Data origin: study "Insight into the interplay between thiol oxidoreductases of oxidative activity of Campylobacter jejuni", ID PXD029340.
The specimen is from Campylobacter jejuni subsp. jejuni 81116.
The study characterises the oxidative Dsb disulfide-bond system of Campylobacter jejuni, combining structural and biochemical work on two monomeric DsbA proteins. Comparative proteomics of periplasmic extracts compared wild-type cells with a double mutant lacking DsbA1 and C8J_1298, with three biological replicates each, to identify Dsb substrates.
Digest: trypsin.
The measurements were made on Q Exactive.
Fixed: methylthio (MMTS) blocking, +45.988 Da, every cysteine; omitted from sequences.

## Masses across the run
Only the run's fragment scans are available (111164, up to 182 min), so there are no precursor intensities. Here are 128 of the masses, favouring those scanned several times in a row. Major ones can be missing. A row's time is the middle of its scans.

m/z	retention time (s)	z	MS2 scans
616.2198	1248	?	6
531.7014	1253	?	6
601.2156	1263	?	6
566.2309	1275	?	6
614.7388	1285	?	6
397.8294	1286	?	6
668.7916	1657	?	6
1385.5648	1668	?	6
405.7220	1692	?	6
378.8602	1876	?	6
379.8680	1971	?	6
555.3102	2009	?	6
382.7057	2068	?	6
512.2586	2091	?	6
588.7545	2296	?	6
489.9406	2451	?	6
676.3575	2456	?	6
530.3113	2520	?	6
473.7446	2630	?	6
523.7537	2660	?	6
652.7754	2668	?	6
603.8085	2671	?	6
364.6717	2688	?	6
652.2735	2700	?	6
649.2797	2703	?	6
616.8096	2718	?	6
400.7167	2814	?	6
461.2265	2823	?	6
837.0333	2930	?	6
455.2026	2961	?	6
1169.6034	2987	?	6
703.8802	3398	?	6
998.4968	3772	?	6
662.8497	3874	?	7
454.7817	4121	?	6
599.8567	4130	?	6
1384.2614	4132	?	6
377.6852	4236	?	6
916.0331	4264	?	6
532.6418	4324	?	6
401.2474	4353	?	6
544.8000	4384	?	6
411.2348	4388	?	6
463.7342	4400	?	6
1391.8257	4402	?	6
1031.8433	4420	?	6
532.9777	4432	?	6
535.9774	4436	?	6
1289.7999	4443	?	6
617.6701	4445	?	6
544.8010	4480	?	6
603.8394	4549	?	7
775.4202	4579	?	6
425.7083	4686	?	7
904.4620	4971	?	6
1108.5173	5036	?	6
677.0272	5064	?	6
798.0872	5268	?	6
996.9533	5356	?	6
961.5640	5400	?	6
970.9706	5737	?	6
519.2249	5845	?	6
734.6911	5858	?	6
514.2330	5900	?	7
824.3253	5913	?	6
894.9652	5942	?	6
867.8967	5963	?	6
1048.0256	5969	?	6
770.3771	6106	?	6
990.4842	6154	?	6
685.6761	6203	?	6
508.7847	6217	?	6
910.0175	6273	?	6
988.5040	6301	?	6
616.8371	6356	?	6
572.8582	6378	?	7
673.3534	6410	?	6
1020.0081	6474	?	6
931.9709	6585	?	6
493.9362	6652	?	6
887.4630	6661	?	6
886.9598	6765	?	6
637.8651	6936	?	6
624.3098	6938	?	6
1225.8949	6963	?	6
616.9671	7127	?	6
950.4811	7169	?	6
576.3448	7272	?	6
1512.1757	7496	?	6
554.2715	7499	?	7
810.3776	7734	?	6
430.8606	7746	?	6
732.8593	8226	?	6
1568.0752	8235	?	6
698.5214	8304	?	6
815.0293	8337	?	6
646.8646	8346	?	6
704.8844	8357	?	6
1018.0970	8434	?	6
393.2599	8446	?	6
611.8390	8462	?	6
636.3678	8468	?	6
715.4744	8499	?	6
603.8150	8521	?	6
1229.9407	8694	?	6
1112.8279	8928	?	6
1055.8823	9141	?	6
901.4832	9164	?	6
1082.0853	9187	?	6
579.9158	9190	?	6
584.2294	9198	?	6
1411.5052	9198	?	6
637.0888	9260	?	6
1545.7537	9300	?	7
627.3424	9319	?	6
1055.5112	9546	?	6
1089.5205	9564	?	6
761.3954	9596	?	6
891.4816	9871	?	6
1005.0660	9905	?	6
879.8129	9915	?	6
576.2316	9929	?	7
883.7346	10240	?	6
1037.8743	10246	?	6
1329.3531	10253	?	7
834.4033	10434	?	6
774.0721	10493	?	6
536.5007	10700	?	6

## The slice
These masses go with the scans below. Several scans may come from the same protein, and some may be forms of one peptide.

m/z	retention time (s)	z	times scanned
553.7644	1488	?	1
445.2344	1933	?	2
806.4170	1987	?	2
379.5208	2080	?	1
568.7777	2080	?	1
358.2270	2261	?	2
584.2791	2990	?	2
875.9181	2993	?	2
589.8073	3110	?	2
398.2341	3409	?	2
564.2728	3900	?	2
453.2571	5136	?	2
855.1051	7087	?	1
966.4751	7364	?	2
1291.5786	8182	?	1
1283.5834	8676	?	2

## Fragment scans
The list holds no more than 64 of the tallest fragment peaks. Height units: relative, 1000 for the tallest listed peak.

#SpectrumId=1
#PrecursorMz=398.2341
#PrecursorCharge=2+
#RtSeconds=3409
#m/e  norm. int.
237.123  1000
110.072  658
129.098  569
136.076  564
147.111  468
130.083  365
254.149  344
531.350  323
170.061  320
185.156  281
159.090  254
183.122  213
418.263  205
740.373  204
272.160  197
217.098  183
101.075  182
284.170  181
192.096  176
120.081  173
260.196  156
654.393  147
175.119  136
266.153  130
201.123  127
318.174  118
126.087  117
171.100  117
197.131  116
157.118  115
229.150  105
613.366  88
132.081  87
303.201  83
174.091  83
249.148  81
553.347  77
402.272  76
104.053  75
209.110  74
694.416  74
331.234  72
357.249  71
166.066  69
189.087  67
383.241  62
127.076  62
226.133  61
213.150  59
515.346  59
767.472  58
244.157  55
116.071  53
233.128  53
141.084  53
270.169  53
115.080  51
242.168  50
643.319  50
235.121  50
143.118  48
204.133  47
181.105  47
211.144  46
Peptide matches:
1. TYLSAIK (confidence 0.95)
Explained peaks:
imm. Y 136.08
y(1) 147.11
y(4)-NH3(2+) 201.12
a(2) 237.12
internal LSA-H2O 254.15
y(2) 260.20
internal LSA 272.16
y(3) 331.23
y(4) 418.26
y(5) 531.35
y(6) 694.42

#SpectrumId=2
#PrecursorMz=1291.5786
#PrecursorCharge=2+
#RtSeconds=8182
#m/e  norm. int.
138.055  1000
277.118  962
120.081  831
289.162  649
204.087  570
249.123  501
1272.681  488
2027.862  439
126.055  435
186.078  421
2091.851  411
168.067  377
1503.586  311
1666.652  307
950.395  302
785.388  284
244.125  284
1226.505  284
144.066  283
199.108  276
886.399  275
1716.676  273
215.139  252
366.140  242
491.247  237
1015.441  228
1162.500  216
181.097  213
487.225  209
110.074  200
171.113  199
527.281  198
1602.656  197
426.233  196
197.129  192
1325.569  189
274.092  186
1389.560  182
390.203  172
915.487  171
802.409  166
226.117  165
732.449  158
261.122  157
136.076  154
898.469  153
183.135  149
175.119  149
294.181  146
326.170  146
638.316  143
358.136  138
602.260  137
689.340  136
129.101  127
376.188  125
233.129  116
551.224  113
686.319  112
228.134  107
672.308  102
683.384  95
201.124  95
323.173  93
Peptide matches:
1. FEITPTLNYNYFEGNLDM(ox)DNR (confidence 0.99)
Explained peaks:
imm. F 120.08
imm. Y 136.08
y(1) 175.12
a(2) 249.12
b(2) 277.12
y(2) 289.16
b(3) 390.20
internal PTLN 426.23
y(4)-CH4SO 487.23
b(4) 491.25
y(4) 551.22
b(6) 689.34
y(8)-CH4SO 886.40
b(8)-H2O 898.47
y(8) 950.40
y(9)-CH4SO 1015.44
y(10)-CH4SO 1162.50
y(10) 1226.51
y(11)-CH4SO 1325.57
y(11) 1389.56
y(13) 1666.65

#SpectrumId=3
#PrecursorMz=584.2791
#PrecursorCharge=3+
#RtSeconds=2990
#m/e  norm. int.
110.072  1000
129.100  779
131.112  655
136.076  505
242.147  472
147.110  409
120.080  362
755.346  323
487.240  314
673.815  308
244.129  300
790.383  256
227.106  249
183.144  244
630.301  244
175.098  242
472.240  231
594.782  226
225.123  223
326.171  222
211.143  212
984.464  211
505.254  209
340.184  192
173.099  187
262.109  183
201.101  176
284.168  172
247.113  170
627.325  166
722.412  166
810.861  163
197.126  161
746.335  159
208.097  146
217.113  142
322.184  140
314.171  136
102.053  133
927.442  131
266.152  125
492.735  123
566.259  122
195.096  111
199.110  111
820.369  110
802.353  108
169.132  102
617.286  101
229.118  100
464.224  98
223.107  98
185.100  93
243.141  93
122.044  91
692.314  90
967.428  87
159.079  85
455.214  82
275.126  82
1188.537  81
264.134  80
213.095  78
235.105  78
Peptide matches:
1. IQYSAGFGHYTQNHK (confidence 0.99)
Explained peaks:
imm. H 110.07
imm. F 120.08
imm. Y 136.08
y(1) 147.11
b(2)-NH3 225.12
b(2) 242.15
y(2) 284.17
y(7)-H2O(2+) 455.21
y(7)(2+) 464.22
y(8)(2+) 492.74
y(9)(2+) 566.26
y(10)(2+) 594.78
y(5) 627.33
y(11)(2+) 630.30
y(12)(2+) 673.82
y(13)-H2O(2+) 746.34
y(13)(2+) 755.35
y(6) 790.38
y(14)-NH3(2+) 810.86
y(7) 927.44
y(8)-NH3 967.43
y(8) 984.46
y(10) 1188.54

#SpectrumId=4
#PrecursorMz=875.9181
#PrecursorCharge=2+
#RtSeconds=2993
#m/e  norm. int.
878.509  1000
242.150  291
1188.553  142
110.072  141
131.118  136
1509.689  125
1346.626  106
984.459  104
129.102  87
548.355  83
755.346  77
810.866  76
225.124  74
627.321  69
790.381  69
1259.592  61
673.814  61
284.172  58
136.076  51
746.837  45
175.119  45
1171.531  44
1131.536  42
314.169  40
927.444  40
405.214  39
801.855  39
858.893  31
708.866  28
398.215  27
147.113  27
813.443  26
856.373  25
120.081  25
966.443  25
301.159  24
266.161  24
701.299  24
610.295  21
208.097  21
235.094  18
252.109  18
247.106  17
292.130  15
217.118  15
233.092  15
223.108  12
Same neutral mass as scan 3, in a different charge state and at about the same time. Recurring here: that scan's y(2), y(5), y(6), y(7), y(8), y(10), y(12)(2+) and y(13)(2+).
Peptide matches:
1. IQYSAGFGHYTQNHK (confidence 0.99)
Explained peaks:
imm. H 110.07
imm. F 120.08
y(1)-H2O 129.10
imm. Y 136.08
y(1) 147.11
b(2)-NH3 225.12
b(2) 242.15
internal NH 252.11
y(2)-H2O 266.16
y(2) 284.17
internal QY 292.13
y(3) 398.22
b(3) 405.21
y(5)-NH3 610.30
y(5) 627.32
y(12)(2+) 673.81
y(13)-NH3(2+) 746.84
y(13)(2+) 755.35
y(6) 790.38
y(14)-NH3(2+) 810.87
y(7) 927.44
y(8) 984.46
y(9) 1131.54
y(10)-NH3 1171.53
y(10) 1188.55
y(11) 1259.59
y(12) 1346.63
y(13) 1509.69

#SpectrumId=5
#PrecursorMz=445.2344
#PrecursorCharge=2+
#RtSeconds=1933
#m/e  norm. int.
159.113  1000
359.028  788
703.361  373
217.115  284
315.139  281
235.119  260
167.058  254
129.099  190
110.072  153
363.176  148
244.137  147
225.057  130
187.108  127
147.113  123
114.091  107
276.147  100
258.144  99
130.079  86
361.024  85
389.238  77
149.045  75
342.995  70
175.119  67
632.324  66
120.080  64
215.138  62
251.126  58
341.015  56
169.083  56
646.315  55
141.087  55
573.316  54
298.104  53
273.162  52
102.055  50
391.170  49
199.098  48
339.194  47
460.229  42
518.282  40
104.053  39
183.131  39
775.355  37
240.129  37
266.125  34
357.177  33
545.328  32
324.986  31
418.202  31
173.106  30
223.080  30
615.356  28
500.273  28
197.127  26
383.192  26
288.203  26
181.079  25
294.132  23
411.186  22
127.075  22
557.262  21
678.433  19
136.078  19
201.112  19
Peptide matches:
1. SVANELEK (confidence 0.98)
Explained peaks:
imm. E 102.06
y(1) 147.11
a(2) 159.11
b(2) 187.11
b(3) 258.14
internal NEL 357.18
y(3) 389.24
y(4)-H2O 500.27
y(4) 518.28
y(5) 632.32
y(6) 703.36

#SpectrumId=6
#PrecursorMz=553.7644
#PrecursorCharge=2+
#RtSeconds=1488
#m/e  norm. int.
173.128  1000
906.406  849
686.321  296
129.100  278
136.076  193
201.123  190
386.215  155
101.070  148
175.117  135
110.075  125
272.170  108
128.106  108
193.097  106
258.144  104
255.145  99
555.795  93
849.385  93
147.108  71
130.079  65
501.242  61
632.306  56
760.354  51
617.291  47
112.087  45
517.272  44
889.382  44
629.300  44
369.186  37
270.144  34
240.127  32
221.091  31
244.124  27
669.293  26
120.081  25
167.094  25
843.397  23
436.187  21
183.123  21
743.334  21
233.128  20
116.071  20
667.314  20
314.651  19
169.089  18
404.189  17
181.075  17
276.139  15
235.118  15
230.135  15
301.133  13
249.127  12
Peptide matches:
1. TVGYGQDNPR (confidence 0.99)
Explained peaks:
imm. Q 101.07
imm. R-NH3 112.09
imm. Y 136.08
a(2) 173.13
y(1) 175.12
internal GY-CO 193.10
b(2) 201.12
internal GY 221.09
y(2)-NH3 255.15
b(3) 258.14
y(2) 272.17
y(3)-NH3 369.19
y(3) 386.22
y(4) 501.24
y(5) 629.30
y(6)-NH3 669.29
y(6) 686.32
y(7) 849.39
y(8)-NH3 889.38
y(8) 906.41

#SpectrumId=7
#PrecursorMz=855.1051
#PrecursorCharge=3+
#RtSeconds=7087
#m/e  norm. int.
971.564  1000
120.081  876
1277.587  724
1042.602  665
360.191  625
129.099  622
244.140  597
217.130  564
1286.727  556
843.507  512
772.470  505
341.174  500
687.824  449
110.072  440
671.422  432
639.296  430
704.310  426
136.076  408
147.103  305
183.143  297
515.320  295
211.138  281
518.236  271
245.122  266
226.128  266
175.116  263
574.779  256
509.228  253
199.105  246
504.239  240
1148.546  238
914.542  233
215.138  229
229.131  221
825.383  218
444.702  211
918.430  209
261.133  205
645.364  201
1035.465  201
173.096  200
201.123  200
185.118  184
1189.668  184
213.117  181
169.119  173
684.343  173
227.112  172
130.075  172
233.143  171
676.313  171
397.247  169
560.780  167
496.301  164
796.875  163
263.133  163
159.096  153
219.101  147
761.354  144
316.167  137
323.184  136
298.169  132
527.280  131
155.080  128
Peptide matches:
1. VESHNHPSFIEPFAGAATGVGGILR (confidence 0.99)
Explained peaks:
imm. H 110.07
imm. F 120.08
y(1) 175.12
a(2) 201.12
b(4)(2+) 227.11
internal PFA 316.17
b(8)(2+) 444.70
b(9)-H2O(2+) 509.23
b(9)(2+) 518.24
b(10)(2+) 574.78
b(11)(2+) 639.30
y(7) 671.42
a(6) 676.31
b(12)(2+) 687.82
b(6) 704.31
b(13)(2+) 761.35
y(8) 772.47
b(14)(2+) 796.88
b(15)(2+) 825.38
y(9) 843.51
y(10) 914.54
y(11) 971.56
b(9) 1035.47
y(12) 1042.60
b(10) 1148.55
y(13) 1189.67
b(11) 1277.59
y(14) 1286.73

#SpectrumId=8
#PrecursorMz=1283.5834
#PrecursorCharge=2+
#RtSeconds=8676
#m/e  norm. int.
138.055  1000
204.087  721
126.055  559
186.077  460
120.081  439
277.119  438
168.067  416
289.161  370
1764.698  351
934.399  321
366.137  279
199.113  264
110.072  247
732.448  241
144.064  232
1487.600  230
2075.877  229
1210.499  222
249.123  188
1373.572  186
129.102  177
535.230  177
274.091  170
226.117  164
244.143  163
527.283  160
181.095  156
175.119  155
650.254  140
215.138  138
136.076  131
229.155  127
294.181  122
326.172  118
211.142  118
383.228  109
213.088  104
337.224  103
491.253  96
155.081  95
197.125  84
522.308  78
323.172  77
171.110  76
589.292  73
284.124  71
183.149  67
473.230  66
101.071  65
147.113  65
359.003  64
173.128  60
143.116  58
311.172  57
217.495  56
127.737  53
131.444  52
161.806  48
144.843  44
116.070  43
Against scan 2, this peptide measures about 15.99 Da lighter. Shared peaks include scan 2's b(2), b(4), y(1) and y(2). Moved by the same mass: that scan's y(4) to 535.23, y(8) to 934.40, y(10) to 1210.50, y(11) to 1373.57.
Peptide matches:
1. FEITPTLNYNYFEGNLDMDNR (confidence 0.99)
Explained peaks:
imm. F 120.08
imm. Y 136.08
y(1) 175.12
a(2) 249.12
b(2) 277.12
y(2) 289.16
b(4)-H2O 473.23
b(4) 491.25
y(4) 535.23
internal PTLNY 589.29
y(5) 650.25
y(8) 934.40
y(10) 1210.50
y(11) 1373.57
y(12) 1487.60
y(14) 1764.70
y(17) 2075.88

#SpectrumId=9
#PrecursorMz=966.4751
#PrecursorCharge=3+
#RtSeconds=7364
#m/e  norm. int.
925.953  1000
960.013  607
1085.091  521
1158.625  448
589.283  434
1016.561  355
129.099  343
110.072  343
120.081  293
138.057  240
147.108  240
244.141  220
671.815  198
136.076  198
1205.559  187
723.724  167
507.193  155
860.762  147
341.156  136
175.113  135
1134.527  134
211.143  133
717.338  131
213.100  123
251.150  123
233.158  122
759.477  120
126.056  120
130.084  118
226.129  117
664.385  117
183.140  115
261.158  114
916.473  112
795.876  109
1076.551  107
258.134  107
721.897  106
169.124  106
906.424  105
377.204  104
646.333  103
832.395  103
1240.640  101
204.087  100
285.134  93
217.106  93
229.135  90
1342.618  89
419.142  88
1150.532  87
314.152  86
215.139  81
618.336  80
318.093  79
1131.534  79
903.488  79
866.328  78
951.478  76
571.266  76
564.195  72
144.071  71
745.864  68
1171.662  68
Peptide matches:
1. SDDTYFHISFLEDRPLSDKEITIR (confidence 0.90)
Explained peaks:
imm. H 110.07
imm. F 120.08
imm. Y 136.08
b(3) 318.09
b(4) 419.14
b(5)-H2O 564.20
y(11)(2+) 664.39
y(12)(2+) 721.90
y(6) 759.48
b(7) 866.33
y(16)(2+) 960.01
y(17)(2+) 1016.56
y(18)(2+) 1085.09
y(19)(2+) 1158.63
y(10) 1171.66

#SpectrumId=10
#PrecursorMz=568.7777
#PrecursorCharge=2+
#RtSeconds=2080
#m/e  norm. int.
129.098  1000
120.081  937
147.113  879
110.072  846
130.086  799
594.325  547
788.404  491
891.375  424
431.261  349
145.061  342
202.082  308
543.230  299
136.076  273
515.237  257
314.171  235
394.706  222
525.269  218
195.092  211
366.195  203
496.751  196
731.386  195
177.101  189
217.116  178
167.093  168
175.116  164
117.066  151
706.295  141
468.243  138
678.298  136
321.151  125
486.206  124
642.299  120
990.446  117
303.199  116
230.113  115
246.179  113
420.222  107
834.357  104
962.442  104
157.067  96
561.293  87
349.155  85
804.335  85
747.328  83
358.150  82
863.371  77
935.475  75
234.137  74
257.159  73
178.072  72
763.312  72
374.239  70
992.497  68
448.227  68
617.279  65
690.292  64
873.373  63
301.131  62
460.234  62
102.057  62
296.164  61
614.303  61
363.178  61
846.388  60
Peptide matches:
1. SGGFGHYGAGVK (confidence 0.99)
Explained peaks:
imm. H 110.07
a(2) 117.07
imm. F 120.08
y(1)-NH3 130.09
imm. Y 136.08
b(2) 145.06
y(1) 147.11
b(3) 202.08
y(2) 246.18
internal HY 301.13
y(3) 303.20
b(4) 349.16
internal GHY 358.15
y(7)(2+) 366.20
y(4) 374.24
y(8)(2+) 394.71
y(5) 431.26
y(9)(2+) 468.24
y(10)(2+) 496.75
a(6) 515.24
y(11)(2+) 525.27
b(6) 543.23
y(6) 594.33
a(7) 678.30
b(7) 706.30
y(7) 731.39
b(8) 763.31
y(8) 788.40
b(9) 834.36
b(10)-H2O 873.37
b(10) 891.38
y(9) 935.48
a(11) 962.44
b(11) 990.45
y(10) 992.50

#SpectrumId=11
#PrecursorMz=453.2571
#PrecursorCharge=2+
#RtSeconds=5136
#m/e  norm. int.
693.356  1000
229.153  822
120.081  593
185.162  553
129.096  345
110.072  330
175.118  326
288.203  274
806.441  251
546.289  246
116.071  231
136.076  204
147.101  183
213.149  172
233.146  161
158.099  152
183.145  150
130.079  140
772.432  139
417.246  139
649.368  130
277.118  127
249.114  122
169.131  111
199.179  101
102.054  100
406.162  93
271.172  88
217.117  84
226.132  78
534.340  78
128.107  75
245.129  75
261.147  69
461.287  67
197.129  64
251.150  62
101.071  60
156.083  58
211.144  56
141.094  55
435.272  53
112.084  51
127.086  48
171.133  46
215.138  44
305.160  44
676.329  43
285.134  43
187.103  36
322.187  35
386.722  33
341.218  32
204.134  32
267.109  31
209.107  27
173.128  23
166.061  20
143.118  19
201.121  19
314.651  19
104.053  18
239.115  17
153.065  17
Peptide matches:
1. VLFEELR (confidence 0.99)
Explained peaks:
imm. E 102.05
imm. F 120.08
y(1) 175.12
a(2) 185.16
y(2) 288.20
internal FEE 406.16
y(3) 417.25
y(4) 546.29
y(5)-NH3 676.33
y(5) 693.36
y(6) 806.44

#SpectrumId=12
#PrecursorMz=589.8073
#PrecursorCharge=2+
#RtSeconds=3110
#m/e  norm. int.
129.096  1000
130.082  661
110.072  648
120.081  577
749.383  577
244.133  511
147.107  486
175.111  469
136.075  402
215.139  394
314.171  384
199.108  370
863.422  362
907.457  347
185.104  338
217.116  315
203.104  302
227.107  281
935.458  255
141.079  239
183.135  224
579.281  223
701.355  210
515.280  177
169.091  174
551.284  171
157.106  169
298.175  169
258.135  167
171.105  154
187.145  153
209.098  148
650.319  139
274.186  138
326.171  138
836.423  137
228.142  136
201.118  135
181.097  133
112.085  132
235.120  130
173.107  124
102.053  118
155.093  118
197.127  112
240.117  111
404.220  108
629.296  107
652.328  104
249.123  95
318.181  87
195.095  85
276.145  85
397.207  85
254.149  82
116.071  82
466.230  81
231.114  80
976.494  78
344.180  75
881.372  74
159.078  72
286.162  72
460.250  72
Peptide matches:
1. TTINPTFQEK (confidence 0.99)
Explained peaks:
imm. F 120.08
a(2) 175.11
b(2) 203.10
b(3)-H2O 298.18
y(3) 404.22
y(4) 551.28
y(5) 652.33
y(6) 749.38
y(7) 863.42
y(8) 976.49

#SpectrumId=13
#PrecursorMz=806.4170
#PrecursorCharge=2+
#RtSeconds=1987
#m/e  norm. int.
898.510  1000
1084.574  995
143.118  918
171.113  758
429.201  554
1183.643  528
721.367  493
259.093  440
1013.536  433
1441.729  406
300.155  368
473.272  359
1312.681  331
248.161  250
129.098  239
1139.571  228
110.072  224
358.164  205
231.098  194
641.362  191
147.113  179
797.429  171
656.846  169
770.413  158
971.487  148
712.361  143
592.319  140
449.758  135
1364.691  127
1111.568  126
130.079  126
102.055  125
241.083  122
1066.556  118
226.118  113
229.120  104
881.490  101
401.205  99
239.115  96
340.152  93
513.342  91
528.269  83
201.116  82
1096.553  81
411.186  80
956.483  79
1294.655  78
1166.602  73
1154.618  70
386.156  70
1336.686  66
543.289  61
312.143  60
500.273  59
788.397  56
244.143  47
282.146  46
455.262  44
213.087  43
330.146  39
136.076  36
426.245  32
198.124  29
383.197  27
Peptide matches:
1. AVEEVADTRPAPQTK (confidence 0.99)
Explained peaks:
imm. E 102.06
a(2) 143.12
y(1) 147.11
b(2) 171.11
internal PQ-CO 198.12
internal PQ 226.12
internal VE 229.12
internal EE-CO 231.10
internal EE-H2O 241.08
y(2) 248.16
internal EE 259.09
b(3)-H2O 282.15
b(3) 300.16
a(4) 401.21
b(4)-H2O 411.19
internal TRPA 426.25
b(4) 429.20
y(8)(2+) 449.76
y(4)-H2O 455.26
y(4) 473.27
a(5) 500.27
b(5) 528.27
y(11)(2+) 592.32
y(6) 641.36
y(12)(2+) 656.85
y(13)-H2O(2+) 712.36
y(13)(2+) 721.37
y(8)-NH3 881.49
y(8) 898.51
b(9) 971.49
y(9) 1013.54
y(10)-H2O 1066.56
y(10) 1084.57
a(11) 1111.57
b(11) 1139.57
y(11) 1183.64
y(12) 1312.68
a(13) 1336.69
b(13) 1364.69
y(13) 1441.73

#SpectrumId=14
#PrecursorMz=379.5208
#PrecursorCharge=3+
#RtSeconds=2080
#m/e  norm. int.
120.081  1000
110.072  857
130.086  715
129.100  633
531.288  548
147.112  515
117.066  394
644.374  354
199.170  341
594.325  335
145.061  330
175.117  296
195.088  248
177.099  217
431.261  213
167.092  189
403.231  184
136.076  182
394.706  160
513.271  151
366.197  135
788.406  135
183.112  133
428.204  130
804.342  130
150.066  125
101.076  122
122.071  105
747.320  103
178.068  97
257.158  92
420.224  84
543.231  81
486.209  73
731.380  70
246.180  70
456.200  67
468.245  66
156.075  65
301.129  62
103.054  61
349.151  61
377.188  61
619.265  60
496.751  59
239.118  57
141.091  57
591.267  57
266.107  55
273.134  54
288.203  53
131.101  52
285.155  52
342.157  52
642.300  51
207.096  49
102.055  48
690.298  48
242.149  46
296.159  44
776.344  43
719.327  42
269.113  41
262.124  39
Same neutral mass as scan 10, in a different charge state and at about the same time. Shared peaks include scan 10's y(5), y(6), y(7), y(7)(2+), y(8), y(8)(2+), y(9)(2+) and y(10)(2+).
Peptide matches:
1. SGGFGHYGAGVK (confidence 0.99)
Explained peaks:
imm. H 110.07
a(2) 117.07
imm. F 120.08
y(1)-NH3 130.09
imm. Y 136.08
b(2) 145.06
y(1) 147.11
internal GH-CO 167.09
internal GH 195.09
y(2) 246.18
internal HY-CO 273.13
internal GAGV 285.16
internal HY 301.13
internal FGH 342.16
b(4) 349.15
y(7)(2+) 366.20
y(8)(2+) 394.71
y(5) 431.26
y(9)(2+) 468.25
y(10)(2+) 496.75
b(6) 543.23
y(6) 594.33
y(7) 731.38
y(8) 788.41

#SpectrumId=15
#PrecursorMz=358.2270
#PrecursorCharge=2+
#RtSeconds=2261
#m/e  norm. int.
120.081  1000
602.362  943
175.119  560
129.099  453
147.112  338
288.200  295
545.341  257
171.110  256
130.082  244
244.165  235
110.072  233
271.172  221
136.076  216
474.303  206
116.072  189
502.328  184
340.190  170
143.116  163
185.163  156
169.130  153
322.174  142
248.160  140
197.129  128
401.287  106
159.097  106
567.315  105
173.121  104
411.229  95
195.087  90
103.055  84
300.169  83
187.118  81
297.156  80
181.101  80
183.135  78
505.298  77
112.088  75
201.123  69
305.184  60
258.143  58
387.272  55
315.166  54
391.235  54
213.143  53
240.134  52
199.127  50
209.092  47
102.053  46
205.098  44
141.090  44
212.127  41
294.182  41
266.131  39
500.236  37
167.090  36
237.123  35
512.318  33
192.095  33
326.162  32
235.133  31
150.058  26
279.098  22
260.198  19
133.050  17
Peptide matches:
1. LGASVIR (confidence 0.99)
Explained peaks:
imm. R-NH3 112.09
a(2) 143.12
b(2) 171.11
y(1) 175.12
internal ASV-H2O 240.13
internal ASV 258.14
y(2) 288.20
internal GASV 315.17
y(3) 387.27
y(4) 474.30
y(5) 545.34
y(6) 602.36

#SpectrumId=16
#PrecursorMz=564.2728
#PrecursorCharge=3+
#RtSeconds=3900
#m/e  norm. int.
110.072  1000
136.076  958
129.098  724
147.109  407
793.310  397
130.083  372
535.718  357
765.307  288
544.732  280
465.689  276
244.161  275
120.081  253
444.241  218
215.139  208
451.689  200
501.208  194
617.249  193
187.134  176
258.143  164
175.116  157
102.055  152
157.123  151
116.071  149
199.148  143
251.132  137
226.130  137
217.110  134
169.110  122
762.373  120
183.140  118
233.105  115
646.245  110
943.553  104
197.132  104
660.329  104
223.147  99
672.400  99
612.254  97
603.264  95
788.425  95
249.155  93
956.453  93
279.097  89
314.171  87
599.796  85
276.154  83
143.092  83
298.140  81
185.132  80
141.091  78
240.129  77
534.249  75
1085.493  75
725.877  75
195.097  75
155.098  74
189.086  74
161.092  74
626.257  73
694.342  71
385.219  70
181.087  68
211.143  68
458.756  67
Peptide matches:
1. YDTILEGHTDNIGSR (confidence 0.90)
Explained peaks:
imm. E 102.06
imm. H 110.07
imm. Y 136.08
y(1) 175.12
internal IGS 258.14
b(2) 279.10
y(10)-H2O(2+) 534.25
y(11)(2+) 599.80
y(7) 762.37
y(9) 956.45
y(10) 1085.49

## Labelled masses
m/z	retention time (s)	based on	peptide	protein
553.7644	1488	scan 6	TVGYGQDNPR	Outer membrane beta-barrel domain-containing protein (A0A1E7NJR0)
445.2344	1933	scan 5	SVANELEK	Outer membrane beta-barrel domain-containing protein (A0A1E7NJR0)
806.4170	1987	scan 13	AVEEVADTRPAPQTK	Outer membrane beta-barrel domain-containing protein (A0A1E7NJR0)
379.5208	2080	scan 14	SGGFGHYGAGVK	Outer membrane beta-barrel domain-containing protein (A0A1E7NJR0)
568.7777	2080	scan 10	SGGFGHYGAGVK	Outer membrane beta-barrel domain-containing protein (A0A1E7NJR0)
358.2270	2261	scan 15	LGASVIR	purL
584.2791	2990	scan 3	IQYSAGFGHYTQNHK	Uncharacterized protein (A0A1Y2P725)
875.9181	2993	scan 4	IQYSAGFGHYTQNHK	Uncharacterized protein (A0A1Y2P725)
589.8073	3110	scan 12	TTINPTFQEK	Outer membrane beta-barrel domain-containing protein (A0A1E7NJR0)
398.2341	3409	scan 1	TYLSAIK	Outer membrane beta-barrel domain-containing protein (A0A1E7NJR0)
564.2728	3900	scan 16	YDTILEGHTDNIGSR	Outer membrane beta-barrel domain-containing protein (A0A1E7NJR0)
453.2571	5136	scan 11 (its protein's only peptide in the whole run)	VLFEELR	miaB (rests on one peptide)
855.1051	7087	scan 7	VESHNHPSFIEPFAGAATGVGGILR	purL
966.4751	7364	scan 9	SDDTYFHISFLEDRPLSDKEITIR	Uncharacterized protein (A0A1Y2P725)
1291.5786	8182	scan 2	FEITPTLNYNYFEGNLDM(ox)DNR	Outer membrane beta-barrel domain-containing protein (A0A1E7NJR0)
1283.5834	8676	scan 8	FEITPTLNYNYFEGNLDMDNR	Outer membrane beta-barrel domain-containing protein (A0A1E7NJR0)

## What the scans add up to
- Scans 1, 2, 5, 6, 8, 10, 12, 13, 14 and 16: 8 peptides of Outer membrane beta-barrel domain-containing protein (C3H42_04770, A0A1E7NJR0). These scans cover residues 23-43, 86-92, 122-133, 176-190, 221-230, 244-258, 271-278 and 288-297 of its 319 residues.
- Scans 3, 4 and 9: 2 peptides of Uncharacterized protein (B5Y32_02660, A0A1Y2P725). These scans cover residues 7-21 and 54-77 of its 111 residues.
- Scans 7 and 15: 2 peptides of Phosphoribosylformylglycinamidine synthase subunit PurL (purL, A8FM09). These scans cover residues 85-109 and 435-441 of its 728 residues.